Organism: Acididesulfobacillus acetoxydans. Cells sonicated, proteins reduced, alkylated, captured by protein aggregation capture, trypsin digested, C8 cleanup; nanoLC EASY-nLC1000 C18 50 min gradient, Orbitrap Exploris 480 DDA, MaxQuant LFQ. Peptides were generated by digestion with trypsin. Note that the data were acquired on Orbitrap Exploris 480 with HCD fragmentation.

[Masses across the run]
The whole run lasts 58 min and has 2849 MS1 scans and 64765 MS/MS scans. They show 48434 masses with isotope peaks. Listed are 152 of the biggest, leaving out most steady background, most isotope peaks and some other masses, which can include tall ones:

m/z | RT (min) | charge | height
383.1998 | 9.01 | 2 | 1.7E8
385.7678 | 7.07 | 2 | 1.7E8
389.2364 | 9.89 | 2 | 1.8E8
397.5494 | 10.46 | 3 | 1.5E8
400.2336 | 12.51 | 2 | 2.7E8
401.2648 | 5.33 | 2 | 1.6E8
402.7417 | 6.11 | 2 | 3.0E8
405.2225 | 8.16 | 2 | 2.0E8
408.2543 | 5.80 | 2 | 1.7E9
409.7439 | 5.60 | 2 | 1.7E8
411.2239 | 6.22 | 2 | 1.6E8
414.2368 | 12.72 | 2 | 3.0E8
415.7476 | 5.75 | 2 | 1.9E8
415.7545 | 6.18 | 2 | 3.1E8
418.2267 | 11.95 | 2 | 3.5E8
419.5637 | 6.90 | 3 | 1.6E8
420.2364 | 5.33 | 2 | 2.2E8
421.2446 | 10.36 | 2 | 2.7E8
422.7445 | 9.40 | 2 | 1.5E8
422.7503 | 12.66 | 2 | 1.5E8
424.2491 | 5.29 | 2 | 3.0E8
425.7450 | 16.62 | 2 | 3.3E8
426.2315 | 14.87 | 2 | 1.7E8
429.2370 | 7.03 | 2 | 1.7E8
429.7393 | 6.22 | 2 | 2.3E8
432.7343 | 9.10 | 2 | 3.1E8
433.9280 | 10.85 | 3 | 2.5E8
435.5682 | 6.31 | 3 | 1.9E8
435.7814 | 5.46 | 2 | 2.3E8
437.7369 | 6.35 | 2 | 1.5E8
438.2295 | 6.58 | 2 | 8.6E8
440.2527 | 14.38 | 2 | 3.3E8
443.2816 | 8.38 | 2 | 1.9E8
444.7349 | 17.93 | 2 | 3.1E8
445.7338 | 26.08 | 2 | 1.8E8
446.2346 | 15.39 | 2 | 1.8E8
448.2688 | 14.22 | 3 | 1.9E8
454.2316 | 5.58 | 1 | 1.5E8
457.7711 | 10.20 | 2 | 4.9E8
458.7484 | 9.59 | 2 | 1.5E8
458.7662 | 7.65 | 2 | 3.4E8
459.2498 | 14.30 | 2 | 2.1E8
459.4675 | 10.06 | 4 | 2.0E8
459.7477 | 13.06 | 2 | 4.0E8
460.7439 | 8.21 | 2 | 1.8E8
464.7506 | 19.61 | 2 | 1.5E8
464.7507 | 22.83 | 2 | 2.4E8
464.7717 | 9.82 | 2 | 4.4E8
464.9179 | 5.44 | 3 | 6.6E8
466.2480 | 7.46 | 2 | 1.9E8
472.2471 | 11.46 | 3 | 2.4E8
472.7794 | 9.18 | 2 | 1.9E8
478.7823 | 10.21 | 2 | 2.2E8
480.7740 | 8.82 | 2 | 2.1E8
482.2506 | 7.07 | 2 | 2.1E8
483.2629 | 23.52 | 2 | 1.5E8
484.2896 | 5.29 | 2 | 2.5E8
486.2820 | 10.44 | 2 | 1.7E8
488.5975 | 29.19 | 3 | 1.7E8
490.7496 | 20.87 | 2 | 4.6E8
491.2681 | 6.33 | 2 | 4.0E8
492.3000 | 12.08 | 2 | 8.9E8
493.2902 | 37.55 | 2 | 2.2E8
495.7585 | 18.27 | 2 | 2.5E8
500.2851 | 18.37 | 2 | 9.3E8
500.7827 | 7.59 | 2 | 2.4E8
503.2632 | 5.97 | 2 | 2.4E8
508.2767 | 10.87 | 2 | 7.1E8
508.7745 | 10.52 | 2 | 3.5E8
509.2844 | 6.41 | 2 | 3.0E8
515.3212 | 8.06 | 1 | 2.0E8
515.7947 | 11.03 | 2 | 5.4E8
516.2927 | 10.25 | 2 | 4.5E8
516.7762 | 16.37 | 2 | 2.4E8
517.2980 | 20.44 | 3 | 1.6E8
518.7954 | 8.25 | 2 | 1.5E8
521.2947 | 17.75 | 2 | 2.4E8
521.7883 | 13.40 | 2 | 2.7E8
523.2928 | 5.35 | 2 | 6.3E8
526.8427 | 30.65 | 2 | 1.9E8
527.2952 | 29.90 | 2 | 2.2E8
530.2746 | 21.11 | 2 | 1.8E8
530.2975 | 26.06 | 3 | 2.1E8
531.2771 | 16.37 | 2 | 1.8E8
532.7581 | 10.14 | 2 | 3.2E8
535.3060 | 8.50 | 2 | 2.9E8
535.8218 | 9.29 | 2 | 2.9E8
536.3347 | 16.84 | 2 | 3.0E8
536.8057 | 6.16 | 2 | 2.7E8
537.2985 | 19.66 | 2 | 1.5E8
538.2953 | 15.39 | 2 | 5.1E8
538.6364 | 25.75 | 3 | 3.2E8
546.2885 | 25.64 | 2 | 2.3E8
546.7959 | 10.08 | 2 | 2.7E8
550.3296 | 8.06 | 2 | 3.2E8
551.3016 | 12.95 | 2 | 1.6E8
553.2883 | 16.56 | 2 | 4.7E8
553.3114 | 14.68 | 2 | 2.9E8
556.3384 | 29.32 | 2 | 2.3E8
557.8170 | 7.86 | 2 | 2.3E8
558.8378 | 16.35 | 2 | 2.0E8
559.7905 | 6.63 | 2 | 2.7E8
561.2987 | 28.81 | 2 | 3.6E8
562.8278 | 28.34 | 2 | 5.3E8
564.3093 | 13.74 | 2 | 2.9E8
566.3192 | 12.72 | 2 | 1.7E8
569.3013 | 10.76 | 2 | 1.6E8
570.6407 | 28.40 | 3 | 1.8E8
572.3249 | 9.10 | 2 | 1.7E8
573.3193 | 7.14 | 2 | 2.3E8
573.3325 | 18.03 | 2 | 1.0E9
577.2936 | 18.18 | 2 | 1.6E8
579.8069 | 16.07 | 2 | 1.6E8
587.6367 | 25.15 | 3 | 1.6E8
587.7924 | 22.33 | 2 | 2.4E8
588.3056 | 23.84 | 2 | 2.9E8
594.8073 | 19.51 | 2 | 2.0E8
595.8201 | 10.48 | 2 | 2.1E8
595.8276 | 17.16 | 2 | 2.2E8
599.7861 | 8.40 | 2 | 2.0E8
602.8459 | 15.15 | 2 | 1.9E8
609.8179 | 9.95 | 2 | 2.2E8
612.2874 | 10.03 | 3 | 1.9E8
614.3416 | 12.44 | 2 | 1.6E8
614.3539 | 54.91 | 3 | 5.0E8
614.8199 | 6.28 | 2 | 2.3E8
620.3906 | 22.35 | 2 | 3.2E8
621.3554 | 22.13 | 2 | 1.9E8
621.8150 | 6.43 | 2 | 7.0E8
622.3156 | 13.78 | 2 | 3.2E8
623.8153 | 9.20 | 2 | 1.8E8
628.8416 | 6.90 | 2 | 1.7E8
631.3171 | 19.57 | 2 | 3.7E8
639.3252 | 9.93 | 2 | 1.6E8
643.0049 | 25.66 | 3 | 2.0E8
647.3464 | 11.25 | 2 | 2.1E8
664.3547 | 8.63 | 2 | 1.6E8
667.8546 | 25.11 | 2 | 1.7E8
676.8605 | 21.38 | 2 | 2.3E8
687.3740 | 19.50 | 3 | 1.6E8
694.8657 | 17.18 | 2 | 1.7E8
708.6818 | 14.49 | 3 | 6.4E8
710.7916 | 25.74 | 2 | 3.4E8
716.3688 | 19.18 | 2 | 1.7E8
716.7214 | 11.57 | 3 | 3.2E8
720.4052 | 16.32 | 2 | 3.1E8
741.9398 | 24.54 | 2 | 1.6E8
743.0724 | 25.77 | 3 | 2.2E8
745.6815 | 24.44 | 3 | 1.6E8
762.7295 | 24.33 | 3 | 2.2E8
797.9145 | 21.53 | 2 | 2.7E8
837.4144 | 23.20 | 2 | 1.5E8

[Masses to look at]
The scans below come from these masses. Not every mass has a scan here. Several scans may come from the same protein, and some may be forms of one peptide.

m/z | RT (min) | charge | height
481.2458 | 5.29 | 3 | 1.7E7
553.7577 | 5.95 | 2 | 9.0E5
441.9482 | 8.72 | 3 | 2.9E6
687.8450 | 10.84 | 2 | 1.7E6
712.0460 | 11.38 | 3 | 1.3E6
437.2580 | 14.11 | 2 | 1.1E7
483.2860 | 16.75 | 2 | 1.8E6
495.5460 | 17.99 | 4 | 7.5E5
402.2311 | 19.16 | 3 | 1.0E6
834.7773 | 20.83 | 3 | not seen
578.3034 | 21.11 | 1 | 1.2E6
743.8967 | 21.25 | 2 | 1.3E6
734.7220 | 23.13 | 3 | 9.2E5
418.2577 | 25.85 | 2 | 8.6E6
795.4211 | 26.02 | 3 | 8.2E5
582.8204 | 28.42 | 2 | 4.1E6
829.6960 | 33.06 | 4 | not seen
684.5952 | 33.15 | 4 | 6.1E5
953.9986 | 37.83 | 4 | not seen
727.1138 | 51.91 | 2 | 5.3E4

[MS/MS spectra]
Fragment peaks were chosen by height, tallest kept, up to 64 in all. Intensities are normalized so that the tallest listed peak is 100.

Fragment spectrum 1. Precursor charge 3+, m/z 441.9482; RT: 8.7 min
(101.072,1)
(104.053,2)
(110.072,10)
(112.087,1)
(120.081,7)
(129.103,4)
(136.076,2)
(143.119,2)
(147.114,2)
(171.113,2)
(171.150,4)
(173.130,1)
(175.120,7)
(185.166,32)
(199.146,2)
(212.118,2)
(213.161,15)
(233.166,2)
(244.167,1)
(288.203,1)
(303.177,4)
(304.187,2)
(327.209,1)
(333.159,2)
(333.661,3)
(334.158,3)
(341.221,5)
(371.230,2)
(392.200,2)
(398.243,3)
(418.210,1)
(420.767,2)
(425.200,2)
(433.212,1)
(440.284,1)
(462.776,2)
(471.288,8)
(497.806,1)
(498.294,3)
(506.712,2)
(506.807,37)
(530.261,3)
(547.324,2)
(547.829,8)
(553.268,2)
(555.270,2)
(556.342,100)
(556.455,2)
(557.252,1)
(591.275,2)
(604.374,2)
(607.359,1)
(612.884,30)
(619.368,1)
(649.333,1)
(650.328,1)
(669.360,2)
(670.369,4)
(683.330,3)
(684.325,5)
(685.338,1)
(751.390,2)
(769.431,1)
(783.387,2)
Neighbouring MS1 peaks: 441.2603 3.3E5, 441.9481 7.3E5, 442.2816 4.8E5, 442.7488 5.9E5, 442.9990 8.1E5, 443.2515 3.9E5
Best match: VLVATGRKPNLR (confidence 99%)
Peak annotations: 112.087 [imm R-NH3], 143.119 [internal-VA-CO], 171.113 [internal-VA], 175.120 [y1], 185.166 [a2], 213.161 [b2], 288.203 [y2], 371.230 [y10+++], 420.767 [y7++], 462.776 [y8-NH3++], 471.288 [y8++], 497.806 [y9-H2O++], 498.294 [y9-NH3++], 506.807 [y9++], 547.829 [y10-NH3++], 556.342 [y10++], 604.374 [y11-NH3++], 612.884 [y11++]

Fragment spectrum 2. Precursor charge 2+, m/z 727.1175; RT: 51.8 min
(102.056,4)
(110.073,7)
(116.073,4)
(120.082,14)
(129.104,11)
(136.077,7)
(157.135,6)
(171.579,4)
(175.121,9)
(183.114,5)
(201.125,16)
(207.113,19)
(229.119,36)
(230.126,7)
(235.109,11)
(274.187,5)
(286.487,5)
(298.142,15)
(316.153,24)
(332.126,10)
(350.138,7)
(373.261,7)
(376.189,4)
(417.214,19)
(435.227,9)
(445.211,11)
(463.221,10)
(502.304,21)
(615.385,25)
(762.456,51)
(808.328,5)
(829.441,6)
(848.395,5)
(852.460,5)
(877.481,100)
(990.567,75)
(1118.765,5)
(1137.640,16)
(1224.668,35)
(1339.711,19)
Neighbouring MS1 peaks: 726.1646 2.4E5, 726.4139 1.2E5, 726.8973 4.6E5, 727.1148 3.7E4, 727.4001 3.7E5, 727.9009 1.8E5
Best match: none found
A peptide near this m/z would explain some peaks: LDSFLDFLEVVR/2 at m/z 726.90, with 175.121 [y1], 229.119 [b2], 274.187 [y2], 316.153 [b3], 463.221 [b4], 615.385 [y5], 762.456 [y6], 877.481 [y7], 990.567 [y8], 1224.668 [y10]

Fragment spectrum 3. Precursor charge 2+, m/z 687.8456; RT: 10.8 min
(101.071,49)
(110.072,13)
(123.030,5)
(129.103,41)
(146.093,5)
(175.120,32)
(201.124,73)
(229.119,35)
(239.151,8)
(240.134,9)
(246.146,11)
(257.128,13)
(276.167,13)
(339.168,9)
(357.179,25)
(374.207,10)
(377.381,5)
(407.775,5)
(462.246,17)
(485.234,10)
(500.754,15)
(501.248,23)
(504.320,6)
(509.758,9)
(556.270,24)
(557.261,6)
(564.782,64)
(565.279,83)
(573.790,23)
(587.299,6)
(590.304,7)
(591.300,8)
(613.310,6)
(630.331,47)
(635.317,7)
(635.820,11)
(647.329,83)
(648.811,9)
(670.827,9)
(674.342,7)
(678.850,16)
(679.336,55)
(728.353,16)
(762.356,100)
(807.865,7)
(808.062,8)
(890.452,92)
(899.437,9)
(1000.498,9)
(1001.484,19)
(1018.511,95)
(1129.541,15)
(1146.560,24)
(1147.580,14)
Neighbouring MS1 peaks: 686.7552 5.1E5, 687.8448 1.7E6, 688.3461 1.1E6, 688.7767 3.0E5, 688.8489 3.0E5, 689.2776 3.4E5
Best match: DLQQKDGQWTR (confidence 99%)
Peak annotations: 101.071 [imm Q], 175.120 [y1], 201.124 [a2], 229.119 [b2], 276.167 [y2], 339.168 [b3-H2O], 357.179 [b3], 462.246 [y3], 485.234 [b4], 500.754 [y8-H2O++], 501.248 [y8-NH3++], 509.758 [y8++], 564.782 [y9-H2O++], 565.279 [y9-NH3++], 573.790 [y9++], 590.304 [y4], 630.331 [y10++], 647.329 [y5], 679.336 [prec-NH3++], 728.353 [b6], 762.356 [y6], 890.452 [y7], 1000.498 [y8-H2O], 1001.484 [y8-NH3], 1018.511 [y8], 1129.541 [y9-NH3], 1146.560 [y9]

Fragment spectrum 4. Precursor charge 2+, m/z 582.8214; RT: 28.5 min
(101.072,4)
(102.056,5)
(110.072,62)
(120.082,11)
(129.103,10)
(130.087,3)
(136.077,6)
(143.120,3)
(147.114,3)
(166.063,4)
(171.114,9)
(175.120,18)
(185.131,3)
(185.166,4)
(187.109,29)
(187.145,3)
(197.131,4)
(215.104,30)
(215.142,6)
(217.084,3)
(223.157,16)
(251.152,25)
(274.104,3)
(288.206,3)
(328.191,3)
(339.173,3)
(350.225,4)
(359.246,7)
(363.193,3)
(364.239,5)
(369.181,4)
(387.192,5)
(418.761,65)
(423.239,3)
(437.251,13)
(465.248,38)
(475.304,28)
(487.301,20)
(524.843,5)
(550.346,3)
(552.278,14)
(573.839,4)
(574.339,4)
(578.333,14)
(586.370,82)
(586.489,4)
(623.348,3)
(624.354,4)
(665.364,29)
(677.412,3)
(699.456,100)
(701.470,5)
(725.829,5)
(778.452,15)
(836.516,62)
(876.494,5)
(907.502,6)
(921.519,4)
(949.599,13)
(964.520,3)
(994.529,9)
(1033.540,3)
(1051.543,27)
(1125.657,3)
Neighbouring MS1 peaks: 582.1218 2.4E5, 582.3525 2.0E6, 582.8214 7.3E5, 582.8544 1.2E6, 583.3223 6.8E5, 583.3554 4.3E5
Best match: IGSEILEFTR (confidence 99%)
Peak annotations: 102.056 [imm E], 120.082 [imm F], 143.120 [a2], 171.114 [b2], 175.120 [y1], 369.181 [b4-H2O], 387.192 [b4], 423.239 [y3], 552.278 [y4], 665.364 [y5], 778.452 [y6], 907.502 [y7], 994.529 [y8], 1033.540 [y9-H2O], 1051.543 [y9]
Probable second peptide in the scan: DVLHIVQAIR/2 at m/z 582.35, with 215.104 [b2], 288.206 [y2], 328.191 [b3], 359.246 [y3], 465.248 [b4], 487.301 [y4], 578.333 [b5], 586.370 [y5], 699.456 [y6], 836.516 [y7], 876.494 [b8], 949.599 [y8]

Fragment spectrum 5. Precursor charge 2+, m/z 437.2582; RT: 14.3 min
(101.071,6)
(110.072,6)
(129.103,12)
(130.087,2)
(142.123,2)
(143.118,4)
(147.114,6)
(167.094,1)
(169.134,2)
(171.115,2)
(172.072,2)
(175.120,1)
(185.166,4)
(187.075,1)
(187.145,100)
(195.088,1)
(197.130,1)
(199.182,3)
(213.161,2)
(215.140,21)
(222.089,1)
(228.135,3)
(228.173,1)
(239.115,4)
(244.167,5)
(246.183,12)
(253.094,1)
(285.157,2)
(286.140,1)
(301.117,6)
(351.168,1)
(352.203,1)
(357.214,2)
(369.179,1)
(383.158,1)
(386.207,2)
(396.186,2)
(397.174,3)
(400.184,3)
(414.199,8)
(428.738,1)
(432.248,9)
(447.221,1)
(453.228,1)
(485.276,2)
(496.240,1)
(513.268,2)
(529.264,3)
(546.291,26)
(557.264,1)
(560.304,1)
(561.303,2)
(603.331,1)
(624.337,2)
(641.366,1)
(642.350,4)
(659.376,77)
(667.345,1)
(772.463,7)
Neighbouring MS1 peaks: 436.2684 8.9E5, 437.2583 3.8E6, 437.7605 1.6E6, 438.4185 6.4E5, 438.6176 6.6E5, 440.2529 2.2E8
Best match: TLLNGEVK (confidence 99%)
Peak annotations: 129.103 [y1-H2O], 130.087 [y1-NH3], 147.114 [y1], 172.072 [internal-NG], 187.075 [internal-GE], 187.145 [a2], 197.130 [b2-H2O], 215.140 [b2], 228.135 [internal-LN], 228.173 [y2-H2O], 246.183 [y2], 285.157 [internal-LNG], 286.140 [internal-GEV], 301.117 [internal-NGE], 357.214 [y3-H2O], 400.184 [internal-NGEV], 414.199 [internal-LNGE], 432.248 [y4], 529.264 [y5-NH3], 546.291 [y5], 641.366 [y6-H2O], 642.350 [y6-NH3], 659.376 [y6], 772.463 [y7]

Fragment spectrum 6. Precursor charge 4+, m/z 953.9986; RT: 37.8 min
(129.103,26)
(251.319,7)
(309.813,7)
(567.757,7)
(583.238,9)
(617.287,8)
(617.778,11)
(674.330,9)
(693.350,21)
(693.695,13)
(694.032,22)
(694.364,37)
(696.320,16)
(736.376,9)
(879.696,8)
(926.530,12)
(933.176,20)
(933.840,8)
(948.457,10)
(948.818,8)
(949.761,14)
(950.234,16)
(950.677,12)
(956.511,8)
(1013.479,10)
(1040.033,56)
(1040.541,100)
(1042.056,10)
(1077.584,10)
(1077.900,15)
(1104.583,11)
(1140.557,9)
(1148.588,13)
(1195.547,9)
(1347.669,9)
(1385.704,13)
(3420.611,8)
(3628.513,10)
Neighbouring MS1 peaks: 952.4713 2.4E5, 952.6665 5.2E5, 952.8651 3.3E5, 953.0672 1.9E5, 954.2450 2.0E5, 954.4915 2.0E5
Best match: EMNHALPEDPVLFLKPPSALLDPEAEIERPAMSR (confidence 60%)
Peak annotations: 567.757 [b10++], 583.238 [b5], 617.287 [b11++], 693.350 [y12++], 693.695 [y19+++], 694.032 [y19+++ 13C], 694.364 [y19+++ 13C2], 696.320 [b6], 736.376 [y20+++], 956.511 [b17-NH3++], 1040.033 [y19++], 1040.541 [y19++ 13C], 1077.584 [y29+++], 1148.588 [b21-NH3++], 1385.704 [y12]

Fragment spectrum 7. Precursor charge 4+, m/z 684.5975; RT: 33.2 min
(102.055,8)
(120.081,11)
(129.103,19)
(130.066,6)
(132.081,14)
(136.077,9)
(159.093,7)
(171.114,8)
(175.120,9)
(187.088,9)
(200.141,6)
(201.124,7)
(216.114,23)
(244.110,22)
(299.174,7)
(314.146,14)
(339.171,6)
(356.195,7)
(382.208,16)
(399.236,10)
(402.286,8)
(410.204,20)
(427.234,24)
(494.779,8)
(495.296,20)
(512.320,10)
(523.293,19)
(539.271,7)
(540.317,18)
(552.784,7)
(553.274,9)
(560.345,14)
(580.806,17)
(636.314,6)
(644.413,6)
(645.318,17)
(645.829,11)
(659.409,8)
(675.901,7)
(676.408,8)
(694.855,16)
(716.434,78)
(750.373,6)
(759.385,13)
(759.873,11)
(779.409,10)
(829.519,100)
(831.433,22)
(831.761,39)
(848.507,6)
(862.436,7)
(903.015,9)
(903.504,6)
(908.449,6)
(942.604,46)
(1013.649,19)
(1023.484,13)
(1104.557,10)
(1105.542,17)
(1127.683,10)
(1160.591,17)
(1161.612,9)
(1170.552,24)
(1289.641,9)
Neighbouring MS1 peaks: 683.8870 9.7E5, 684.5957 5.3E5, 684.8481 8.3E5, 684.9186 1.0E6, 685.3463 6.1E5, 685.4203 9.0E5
Best match: GWGAFREPGFLEVEGDTDQLEKVR (confidence 90%)
Peak annotations: 102.055 [imm E], 120.081 [imm F], 159.093 [imm W], 175.120 [y1], 216.114 [a2], 244.110 [b2], 402.286 [y3], 494.779 [y8++], 553.274 [b10++], 580.806 [y10++], 636.314 [y11-H2O++], 644.413 [y5], 645.318 [y11++], 694.855 [y12++], 750.373 [y13-H2O++], 759.385 [y13++], 831.433 [y22+++], 831.761 [y22+++ 13C], 1105.542 [b10], 1160.591 [y10], 1289.641 [y11]
Probable second peptide in the scan: LGANAILGVSLAAAK/2 at m/z 684.92, with 171.114 [b2], 356.195 [b4], 427.234 [b5], 540.317 [b6], 560.345 [y6], 716.434 [y8], 829.519 [y9], 942.604 [y10], 1013.649 [y11], 1127.683 [y12]

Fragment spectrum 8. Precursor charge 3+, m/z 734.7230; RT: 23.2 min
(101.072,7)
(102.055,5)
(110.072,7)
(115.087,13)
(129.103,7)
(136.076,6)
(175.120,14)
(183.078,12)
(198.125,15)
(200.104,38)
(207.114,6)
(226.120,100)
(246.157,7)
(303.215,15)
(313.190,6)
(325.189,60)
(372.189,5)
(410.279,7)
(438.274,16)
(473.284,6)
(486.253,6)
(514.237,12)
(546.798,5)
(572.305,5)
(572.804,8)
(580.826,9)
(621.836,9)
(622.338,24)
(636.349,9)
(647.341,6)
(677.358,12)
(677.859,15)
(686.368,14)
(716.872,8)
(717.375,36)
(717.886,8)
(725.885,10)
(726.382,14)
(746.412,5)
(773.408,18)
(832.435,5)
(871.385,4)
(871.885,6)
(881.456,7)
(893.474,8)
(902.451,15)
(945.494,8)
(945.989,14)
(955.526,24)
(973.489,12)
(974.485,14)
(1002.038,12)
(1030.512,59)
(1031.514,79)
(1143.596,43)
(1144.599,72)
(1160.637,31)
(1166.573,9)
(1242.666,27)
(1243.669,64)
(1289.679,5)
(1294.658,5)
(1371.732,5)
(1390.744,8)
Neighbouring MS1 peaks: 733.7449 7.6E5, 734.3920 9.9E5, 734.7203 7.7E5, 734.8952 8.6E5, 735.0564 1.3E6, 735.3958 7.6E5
Best match: AQLGASGVQTEPGIFVEKAGDK (confidence 90%)
Peak annotations: 101.072 [imm Q], 102.055 [imm E], 129.103 [y1-H2O], 183.078 [b2-NH3], 200.104 [b2], 313.190 [b3], 372.189 [y4-H2O], 572.305 [y11-NH3++], 580.826 [y11++], 636.349 [y12-H2O++], 647.341 [y6], 746.412 [y7], 881.456 [y17++], 893.474 [y8], 945.494 [y19++], 945.989 [y19++ 13C], 1002.038 [y20++], 1143.596 [y11-NH3], 1160.637 [y11], 1289.679 [y12], 1390.744 [y13]

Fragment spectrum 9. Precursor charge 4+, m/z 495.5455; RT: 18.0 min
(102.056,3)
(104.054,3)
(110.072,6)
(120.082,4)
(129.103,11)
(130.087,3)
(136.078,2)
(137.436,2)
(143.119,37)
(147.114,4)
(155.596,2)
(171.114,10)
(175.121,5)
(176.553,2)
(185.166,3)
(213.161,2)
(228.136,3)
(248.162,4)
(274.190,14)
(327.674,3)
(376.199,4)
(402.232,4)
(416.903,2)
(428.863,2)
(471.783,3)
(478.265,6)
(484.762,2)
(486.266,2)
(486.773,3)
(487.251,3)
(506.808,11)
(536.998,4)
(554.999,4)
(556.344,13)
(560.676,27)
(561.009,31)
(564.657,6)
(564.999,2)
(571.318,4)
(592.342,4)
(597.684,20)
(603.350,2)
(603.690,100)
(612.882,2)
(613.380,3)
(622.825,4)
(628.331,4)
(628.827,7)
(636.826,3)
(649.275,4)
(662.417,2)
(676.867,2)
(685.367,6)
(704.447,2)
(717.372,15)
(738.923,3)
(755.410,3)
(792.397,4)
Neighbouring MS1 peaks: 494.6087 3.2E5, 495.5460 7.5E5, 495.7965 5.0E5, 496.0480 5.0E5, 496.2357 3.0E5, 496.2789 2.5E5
Compared with scan 1, the neutral mass is about 655.33 Da heavier. Recurring here: scan 1's y1, y9++, y10++ and y11++.
Best match: GLEAERVLVATGRKPNLR (confidence 99%)
Peak annotations: 102.056 [imm E], 143.119 [a2], 171.114 [b2], 175.121 [y1], 185.166 [internal-VL-CO], 213.161 [internal-VL], 228.136 [internal-NL], 506.808 [y9++], 536.998 [y14+++], 556.344 [y10++], 560.676 [y15+++], 561.009 [y15+++ 13C], 564.657 [b16+++], 603.690 [y16+++], 612.882 [y11++], 613.380 [y11++ 13C], 662.417 [y12++], 755.410 [b7]

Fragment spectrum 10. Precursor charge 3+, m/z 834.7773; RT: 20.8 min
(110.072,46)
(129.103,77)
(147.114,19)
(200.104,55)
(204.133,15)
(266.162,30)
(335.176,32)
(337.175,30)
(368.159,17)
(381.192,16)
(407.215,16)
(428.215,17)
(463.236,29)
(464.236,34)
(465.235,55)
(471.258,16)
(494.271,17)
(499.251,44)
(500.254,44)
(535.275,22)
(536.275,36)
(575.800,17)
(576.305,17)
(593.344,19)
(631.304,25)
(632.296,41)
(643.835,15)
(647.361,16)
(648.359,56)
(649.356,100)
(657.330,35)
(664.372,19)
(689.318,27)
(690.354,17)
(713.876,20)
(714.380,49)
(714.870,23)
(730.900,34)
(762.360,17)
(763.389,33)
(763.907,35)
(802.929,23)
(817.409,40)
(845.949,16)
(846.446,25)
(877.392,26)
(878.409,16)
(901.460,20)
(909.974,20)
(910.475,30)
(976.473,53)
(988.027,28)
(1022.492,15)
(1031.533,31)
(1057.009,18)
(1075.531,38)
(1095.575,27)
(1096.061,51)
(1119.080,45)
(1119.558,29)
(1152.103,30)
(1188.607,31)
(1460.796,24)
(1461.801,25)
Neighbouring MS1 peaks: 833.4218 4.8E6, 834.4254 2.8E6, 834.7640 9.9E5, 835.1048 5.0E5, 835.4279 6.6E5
Against scan 8, the neutral mass is about 300.16 Da heavier. Recurring here: that scan's b2. Shifted by that mass, divided by the ion's charge: that scan's y11 to 1460.796 (y14 here), y11++ to 730.900 (y14++ here), y17++ to 1031.533 (y20++ here), y19++ to 1095.575 (y22++ here), y20++ to 1152.103 (y23++ here).
Best match: AQLGASGVQTEPGIFVEKAGDKSGR (confidence 90%)
Peak annotations: 200.104 [b2], 690.354 [y7], 730.900 [y14++], 845.949 [y16++], 846.446 [y16++ 13C], 901.460 [y17-NH3++], 909.974 [y17++], 910.475 [y17++ 13C], 988.027 [y19++], 1031.533 [y20++], 1095.575 [y22++], 1152.103 [y23++], 1460.796 [y14], 1461.801 [y14 13C]
Probable second peptide in the scan: HKDIVAGGEDKYLVVDEQDGSVK/3 at m/z 834.42, with 147.114 [y1], 266.162 [b2], 381.192 [b3], 494.271 [b4], 593.344 [b5], 877.392 [y8], 1022.492 [b10], 1075.531 [y10]

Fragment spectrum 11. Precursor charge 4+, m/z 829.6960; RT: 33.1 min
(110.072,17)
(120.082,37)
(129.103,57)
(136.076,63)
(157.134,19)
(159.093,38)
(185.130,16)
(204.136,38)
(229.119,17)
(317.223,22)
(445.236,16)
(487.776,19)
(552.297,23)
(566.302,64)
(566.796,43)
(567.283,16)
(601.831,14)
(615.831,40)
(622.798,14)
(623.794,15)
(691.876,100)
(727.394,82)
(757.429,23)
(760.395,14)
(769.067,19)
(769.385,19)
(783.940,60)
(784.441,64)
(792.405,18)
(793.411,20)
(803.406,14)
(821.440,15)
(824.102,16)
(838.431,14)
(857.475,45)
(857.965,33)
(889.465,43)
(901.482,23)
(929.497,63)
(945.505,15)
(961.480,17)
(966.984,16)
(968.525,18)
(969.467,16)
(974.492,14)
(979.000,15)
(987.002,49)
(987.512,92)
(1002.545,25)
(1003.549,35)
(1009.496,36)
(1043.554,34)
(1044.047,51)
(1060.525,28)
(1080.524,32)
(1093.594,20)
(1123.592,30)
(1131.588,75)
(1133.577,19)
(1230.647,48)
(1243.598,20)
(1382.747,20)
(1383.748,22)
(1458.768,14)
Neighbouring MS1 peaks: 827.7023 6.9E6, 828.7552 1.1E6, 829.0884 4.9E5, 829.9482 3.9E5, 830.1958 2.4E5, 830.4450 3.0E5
Best match: YGVLRGDQIEVLDGSFLAPGSRPNGEVTALGK (confidence 90%)
Peak annotations: 120.082 [imm F], 129.103 [y1-H2O], 136.076 [imm Y], 157.134 [internal-LA-CO], 185.130 [internal-LA], 204.136 [y2], 229.119 [internal-EV], 317.223 [y3], 445.236 [b8++], 566.302 [b10++], 615.831 [b11++], 691.876 [y14++], 727.394 [y15++], 783.940 [y16++], 784.441 [y16++ 13C], 793.411 [b15-NH3++], 857.475 [y17++], 889.465 [b8], 929.497 [y19++], 968.525 [y10-NH3], 987.002 [y20++], 987.512 [y20++ 13C], 1002.545 [b9], 1043.554 [y21++], 1044.047 [y21++ 13C], 1131.588 [b10], 1230.647 [b11], 1382.747 [y14], 1383.748 [y14 13C], 1458.768 [b13]

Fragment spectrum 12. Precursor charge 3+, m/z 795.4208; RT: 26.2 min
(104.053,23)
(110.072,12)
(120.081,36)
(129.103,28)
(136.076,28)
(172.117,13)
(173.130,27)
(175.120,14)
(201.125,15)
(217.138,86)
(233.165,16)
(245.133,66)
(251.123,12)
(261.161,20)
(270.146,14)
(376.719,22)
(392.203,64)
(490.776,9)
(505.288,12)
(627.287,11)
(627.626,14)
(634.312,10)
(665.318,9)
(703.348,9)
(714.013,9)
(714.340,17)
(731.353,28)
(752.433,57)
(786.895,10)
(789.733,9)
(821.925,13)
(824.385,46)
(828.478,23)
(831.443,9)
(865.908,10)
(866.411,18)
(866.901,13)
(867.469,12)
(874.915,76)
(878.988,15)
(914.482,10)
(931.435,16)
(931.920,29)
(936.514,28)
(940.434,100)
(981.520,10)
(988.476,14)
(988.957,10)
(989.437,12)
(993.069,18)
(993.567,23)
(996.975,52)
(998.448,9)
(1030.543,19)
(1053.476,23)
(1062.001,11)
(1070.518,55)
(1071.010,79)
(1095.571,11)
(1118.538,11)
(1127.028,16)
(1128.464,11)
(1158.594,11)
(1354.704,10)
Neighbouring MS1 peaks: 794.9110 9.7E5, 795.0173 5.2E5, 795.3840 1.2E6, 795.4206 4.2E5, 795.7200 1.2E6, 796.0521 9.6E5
Best match: KPLIWDNYPVNDYTYVQKK (confidence 60%)
Peak annotations: 129.103 [y1-H2O], 136.076 [imm Y], 789.733 [prec-NH3+++], 867.469 [b7], 1030.543 [b8], 1158.594 [y9], 1354.704 [y11]

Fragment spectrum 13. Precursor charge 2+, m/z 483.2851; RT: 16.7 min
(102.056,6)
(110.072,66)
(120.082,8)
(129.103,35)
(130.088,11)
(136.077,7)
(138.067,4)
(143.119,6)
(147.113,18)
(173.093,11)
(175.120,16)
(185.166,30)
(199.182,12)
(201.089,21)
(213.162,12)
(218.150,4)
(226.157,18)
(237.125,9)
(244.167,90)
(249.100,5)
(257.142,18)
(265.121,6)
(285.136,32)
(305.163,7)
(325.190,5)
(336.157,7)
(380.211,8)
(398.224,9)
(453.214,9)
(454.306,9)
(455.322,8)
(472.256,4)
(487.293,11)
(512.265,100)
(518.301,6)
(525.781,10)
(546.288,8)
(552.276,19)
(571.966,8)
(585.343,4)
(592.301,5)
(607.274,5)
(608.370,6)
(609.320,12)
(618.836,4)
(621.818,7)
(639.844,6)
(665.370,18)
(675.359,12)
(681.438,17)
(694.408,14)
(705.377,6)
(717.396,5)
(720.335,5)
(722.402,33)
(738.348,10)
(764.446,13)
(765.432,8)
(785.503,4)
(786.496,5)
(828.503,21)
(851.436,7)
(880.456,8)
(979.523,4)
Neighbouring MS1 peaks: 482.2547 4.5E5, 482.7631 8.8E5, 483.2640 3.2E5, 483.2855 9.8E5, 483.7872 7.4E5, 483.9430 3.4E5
Best match: HFLNPLPK (confidence 99%)
Peak annotations: 110.072 [imm H], 120.082 [imm F], 129.103 [y1-H2O], 130.088 [y1-NH3], 147.113 [y1], 226.157 [y2-H2O], 244.167 [y2], 257.142 [a2], 285.136 [b2], 305.163 [b5++], 325.190 [internal-LNP], 380.211 [b3-H2O], 398.224 [b3], 454.306 [y4], 472.256 [internal-FLNP], 512.265 [b4], 609.320 [b5], 681.438 [y6], 694.408 [a6], 705.377 [b6-NH3], 722.402 [b6], 828.503 [y7]

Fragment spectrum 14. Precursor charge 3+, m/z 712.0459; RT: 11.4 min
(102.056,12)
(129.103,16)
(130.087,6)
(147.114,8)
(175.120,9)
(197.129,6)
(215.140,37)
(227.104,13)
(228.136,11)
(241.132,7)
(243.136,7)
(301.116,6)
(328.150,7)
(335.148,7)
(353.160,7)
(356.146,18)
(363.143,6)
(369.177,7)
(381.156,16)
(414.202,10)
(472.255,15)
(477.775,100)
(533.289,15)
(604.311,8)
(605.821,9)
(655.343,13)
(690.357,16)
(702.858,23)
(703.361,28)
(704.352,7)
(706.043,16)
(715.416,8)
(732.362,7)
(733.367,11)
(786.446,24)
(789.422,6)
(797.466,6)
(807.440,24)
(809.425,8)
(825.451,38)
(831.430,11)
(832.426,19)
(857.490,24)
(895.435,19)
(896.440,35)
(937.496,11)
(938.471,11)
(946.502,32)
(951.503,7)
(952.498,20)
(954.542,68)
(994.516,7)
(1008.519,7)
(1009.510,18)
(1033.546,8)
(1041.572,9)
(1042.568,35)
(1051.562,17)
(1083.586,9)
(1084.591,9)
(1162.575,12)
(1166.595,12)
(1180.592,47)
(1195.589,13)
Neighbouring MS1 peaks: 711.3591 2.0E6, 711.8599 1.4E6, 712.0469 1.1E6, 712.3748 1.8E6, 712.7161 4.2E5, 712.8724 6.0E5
Best match: EITERPVPEEPAAERPVSK (confidence 90%)
Peak annotations: 102.056 [a1], 129.103 [y1-H2O], 130.087 [y1-NH3], 147.114 [y1], 197.129 [internal-PV], 215.140 [a2], 227.104 [internal-PE], 243.136 [b2], 356.146 [internal-PEE], 369.177 [internal-EPAA], 477.775 [y9++], 533.289 [y10-H2O++], 655.343 [y12++], 706.043 [prec-H2O+++], 715.416 [y6], 786.446 [y7], 807.440 [b7-H2O], 825.451 [b7], 857.490 [y8], 937.496 [y17-H2O++], 946.502 [y17++], 954.542 [y9], 994.516 [b18++], 1033.546 [b9-H2O], 1083.586 [y10], 1084.591 [y10 13C], 1162.575 [b10-H2O], 1180.592 [b10]

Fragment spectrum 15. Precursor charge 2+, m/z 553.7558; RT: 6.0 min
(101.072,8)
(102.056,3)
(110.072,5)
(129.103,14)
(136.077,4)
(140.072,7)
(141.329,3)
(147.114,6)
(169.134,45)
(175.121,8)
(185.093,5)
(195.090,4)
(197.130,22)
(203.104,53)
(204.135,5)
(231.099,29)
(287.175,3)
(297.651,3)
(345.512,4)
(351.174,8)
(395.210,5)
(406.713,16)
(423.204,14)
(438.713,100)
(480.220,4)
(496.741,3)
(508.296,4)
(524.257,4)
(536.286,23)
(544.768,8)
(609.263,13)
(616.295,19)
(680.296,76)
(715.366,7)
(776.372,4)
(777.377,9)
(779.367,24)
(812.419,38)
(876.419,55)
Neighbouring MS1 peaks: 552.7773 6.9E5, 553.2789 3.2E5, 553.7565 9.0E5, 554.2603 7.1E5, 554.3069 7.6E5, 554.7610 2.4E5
Best match: TEPVAEEM(ox)GK (confidence 99%)
Peak annotations: 102.056 [imm E], 129.103 [y1-H2O], 147.114 [y1], 169.134 [internal-PV-CO], 197.130 [internal-PV], 203.104 [a2], 204.135 [y2], 231.099 [b2], 287.175 [y3-CH4SO], 351.174 [y3], 406.713 [y8-CH4SO++], 438.713 [y8++], 480.220 [y4], 609.263 [y5], 616.295 [y6-CH4SO], 680.296 [y6], 715.366 [y7-CH4SO], 779.367 [y7], 812.419 [y8-CH4SO], 876.419 [y8]

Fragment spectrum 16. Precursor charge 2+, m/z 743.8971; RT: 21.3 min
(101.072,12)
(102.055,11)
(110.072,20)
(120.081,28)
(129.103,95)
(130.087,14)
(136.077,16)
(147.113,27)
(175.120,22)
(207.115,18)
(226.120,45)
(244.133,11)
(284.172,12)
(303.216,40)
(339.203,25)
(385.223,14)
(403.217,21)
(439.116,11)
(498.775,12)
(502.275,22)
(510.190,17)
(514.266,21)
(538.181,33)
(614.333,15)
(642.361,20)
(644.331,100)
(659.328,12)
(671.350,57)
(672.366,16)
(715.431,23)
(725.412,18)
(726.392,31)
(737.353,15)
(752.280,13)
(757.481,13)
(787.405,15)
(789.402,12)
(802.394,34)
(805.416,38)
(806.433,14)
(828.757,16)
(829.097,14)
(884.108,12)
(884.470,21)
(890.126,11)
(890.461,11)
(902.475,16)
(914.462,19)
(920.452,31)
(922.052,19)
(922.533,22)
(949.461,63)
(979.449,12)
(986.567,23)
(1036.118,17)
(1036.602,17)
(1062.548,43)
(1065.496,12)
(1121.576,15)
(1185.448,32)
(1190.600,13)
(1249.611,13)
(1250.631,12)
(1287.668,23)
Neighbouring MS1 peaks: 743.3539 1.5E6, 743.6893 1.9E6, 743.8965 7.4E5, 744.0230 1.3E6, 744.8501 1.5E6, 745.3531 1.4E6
Best match: KAPQLFMGPVENR (confidence 99%)
Peak annotations: 101.072 [imm Q], 102.055 [imm E], 120.081 [imm F], 175.120 [y1], 339.203 [internal-PQL], 614.333 [y5], 644.331 [y11++], 671.350 [y6], 802.394 [y7], 949.461 [y8], 1062.548 [y9], 1190.600 [y10], 1287.668 [y11]

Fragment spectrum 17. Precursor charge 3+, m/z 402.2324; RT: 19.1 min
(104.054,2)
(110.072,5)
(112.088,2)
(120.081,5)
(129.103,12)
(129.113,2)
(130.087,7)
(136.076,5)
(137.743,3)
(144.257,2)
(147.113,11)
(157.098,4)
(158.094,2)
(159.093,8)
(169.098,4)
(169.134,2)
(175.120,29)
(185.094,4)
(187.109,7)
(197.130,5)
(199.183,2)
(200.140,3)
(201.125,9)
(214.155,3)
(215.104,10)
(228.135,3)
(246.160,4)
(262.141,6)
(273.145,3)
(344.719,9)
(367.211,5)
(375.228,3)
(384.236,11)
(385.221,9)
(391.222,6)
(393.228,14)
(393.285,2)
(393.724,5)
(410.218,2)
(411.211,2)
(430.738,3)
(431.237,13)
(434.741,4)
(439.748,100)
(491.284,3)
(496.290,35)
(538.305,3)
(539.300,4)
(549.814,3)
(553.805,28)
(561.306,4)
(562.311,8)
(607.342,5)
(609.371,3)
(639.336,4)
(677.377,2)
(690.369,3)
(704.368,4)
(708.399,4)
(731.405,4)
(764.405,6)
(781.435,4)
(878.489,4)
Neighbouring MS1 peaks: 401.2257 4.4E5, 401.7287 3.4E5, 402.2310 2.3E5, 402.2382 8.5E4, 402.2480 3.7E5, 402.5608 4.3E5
Best match: none found

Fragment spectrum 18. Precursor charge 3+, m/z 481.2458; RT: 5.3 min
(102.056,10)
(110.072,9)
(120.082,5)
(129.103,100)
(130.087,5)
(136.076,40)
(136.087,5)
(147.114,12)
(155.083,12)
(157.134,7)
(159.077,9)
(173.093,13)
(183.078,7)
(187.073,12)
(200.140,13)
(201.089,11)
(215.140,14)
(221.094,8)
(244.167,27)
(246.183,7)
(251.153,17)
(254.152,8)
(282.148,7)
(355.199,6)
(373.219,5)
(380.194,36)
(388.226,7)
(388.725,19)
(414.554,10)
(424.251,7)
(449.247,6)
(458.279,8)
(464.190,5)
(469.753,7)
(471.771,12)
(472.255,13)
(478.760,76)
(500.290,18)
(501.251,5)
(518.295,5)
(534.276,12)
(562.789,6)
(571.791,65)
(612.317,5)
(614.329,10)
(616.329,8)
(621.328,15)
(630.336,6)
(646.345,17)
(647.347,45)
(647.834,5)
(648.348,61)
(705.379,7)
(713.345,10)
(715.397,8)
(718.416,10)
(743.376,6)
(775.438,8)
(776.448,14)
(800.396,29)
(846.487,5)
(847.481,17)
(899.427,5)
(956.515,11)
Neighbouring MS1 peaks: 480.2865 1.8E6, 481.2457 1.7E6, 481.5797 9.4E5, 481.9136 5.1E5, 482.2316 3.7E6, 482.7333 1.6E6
Best match: EAVGEPDKKDEPK (confidence 99%)
Peak annotations: 102.056 [a1], 129.103 [y1-H2O], 130.087 [y1-NH3], 147.114 [y1], 173.093 [a2], 183.078 [b2-H2O], 201.089 [b2], 244.167 [y2], 282.148 [b3-H2O], 355.199 [y3-H2O], 414.554 [y11+++], 469.753 [y8-H2O++], 478.760 [y8++], 534.276 [y9-H2O++], 562.789 [y10-H2O++], 571.791 [y10++], 612.317 [y11-H2O++], 616.329 [y5], 621.328 [y11++], 647.834 [y12-H2O++], 956.515 [y8]

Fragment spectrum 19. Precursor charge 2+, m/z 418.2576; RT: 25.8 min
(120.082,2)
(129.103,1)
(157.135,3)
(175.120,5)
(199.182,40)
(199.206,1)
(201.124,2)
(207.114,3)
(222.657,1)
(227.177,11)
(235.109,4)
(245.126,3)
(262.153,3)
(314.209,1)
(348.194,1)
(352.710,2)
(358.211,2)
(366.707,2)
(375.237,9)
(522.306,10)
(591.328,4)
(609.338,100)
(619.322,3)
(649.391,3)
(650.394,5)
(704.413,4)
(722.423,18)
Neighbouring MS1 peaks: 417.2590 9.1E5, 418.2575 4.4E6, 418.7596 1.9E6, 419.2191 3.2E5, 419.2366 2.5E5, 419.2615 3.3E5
Best match: LLSFISR (confidence 99%)
Peak annotations: 120.082 [imm F], 175.120 [y1], 199.182 [a2], 201.124 [internal-LS], 207.114 [internal-SF-CO], 227.177 [b2], 235.109 [internal-SF], 245.126 [y2-NH3], 262.153 [y2], 314.209 [b3], 348.194 [internal-LSF], 352.710 [y6-H2O++], 358.211 [y3-NH3], 375.237 [y3], 522.306 [y4], 591.328 [y5-H2O], 609.338 [y5], 704.413 [y6-H2O], 722.423 [y6]

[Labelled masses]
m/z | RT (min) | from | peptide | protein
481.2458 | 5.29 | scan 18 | EAVGEPDKKDEPK | tatA
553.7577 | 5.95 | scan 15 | TEPVAEEM(ox)GK | Dihydrolipoyl dehydrogenase (A0A8S0Y4F7)
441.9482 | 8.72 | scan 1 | VLVATGRKPNLR | Dihydrolipoyl dehydrogenase (A0A8S0Y4F7)
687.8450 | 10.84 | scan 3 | DLQQKDGQWTR | Fumarylacetoacetate (FAA) hydrolase family (A0A8S0W7S2)
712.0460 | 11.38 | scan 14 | EITERPVPEEPAAERPVSK | RCC1 domain-containing protein, alpha-tubulin suppressor (A0A8S0W970)
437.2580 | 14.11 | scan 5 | TLLNGEVK | Fumarylacetoacetate (FAA) hydrolase family (A0A8S0W7S2)
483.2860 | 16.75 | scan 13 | HFLNPLPK | Fumarylacetoacetate (FAA) hydrolase family (A0A8S0W7S2)
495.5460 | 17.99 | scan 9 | GLEAERVLVATGRKPNLR | Dihydrolipoyl dehydrogenase (A0A8S0Y4F7)
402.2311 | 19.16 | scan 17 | unknown | -
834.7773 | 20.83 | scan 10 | AQLGASGVQTEPGIFVEKAGDKSGR | Dihydrolipoyl dehydrogenase (A0A8S0Y4F7)
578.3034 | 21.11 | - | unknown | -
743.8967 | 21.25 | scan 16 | KAPQLFMGPVENR | Bifunctional protein NCOAT (A0A8S0WGM1)
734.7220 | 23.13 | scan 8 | AQLGASGVQTEPGIFVEKAGDK | Dihydrolipoyl dehydrogenase (A0A8S0Y4F7)
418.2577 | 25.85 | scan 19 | LLSFISR | Fumarylacetoacetate (FAA) hydrolase family (A0A8S0W7S2)
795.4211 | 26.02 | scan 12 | KPLIWDNYPVNDYTYVQKK (uncertain) | Bifunctional protein NCOAT (A0A8S0WGM1), if the peptide is right
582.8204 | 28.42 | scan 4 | IGSEILEFTR | Bifunctional protein NCOAT (A0A8S0WGM1)
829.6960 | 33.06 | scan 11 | YGVLRGDQIEVLDGSFLAPGSRPNGEVTALGK | Fumarylacetoacetate (FAA) hydrolase family (A0A8S0W7S2)
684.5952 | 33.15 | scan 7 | GWGAFREPGFLEVEGDTDQLEKVR | Dihydrolipoyl dehydrogenase (A0A8S0Y4F7)
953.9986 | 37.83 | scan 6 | EMNHALPEDPVLFLKPPSALLDPEAEIERPAMSR (uncertain) | Fumarylacetoacetate (FAA) hydrolase family (A0A8S0W7S2), if the peptide is right
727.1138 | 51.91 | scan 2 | unknown | -

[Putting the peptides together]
- Scans 1, 7, 8, 9, 10 and 15: 6 peptides of Dihydrolipoyl dehydrogenase (DEACI_0206, A0A8S0Y4F7). These scans cover residues 111-159, 175-184 and 316-333 of its 520 residues.
- Scans 3, 5, 11, 13 and 19: 5 peptides of Fumarylacetoacetate (FAA) hydrolase family (DEACI_1397, A0A8S0W7S2). These scans cover residues 14-45, 144-154, 181-188 and 195-209 of its 251 residues. Scan 6 may belong here too.
- Scans 4 and 16: 2 peptides of Bifunctional protein NCOAT (DEACI_2630, A0A8S0WGM1). These scans cover residues 312-324 and 506-515 of its 520 residues. Scan 12 may belong here too.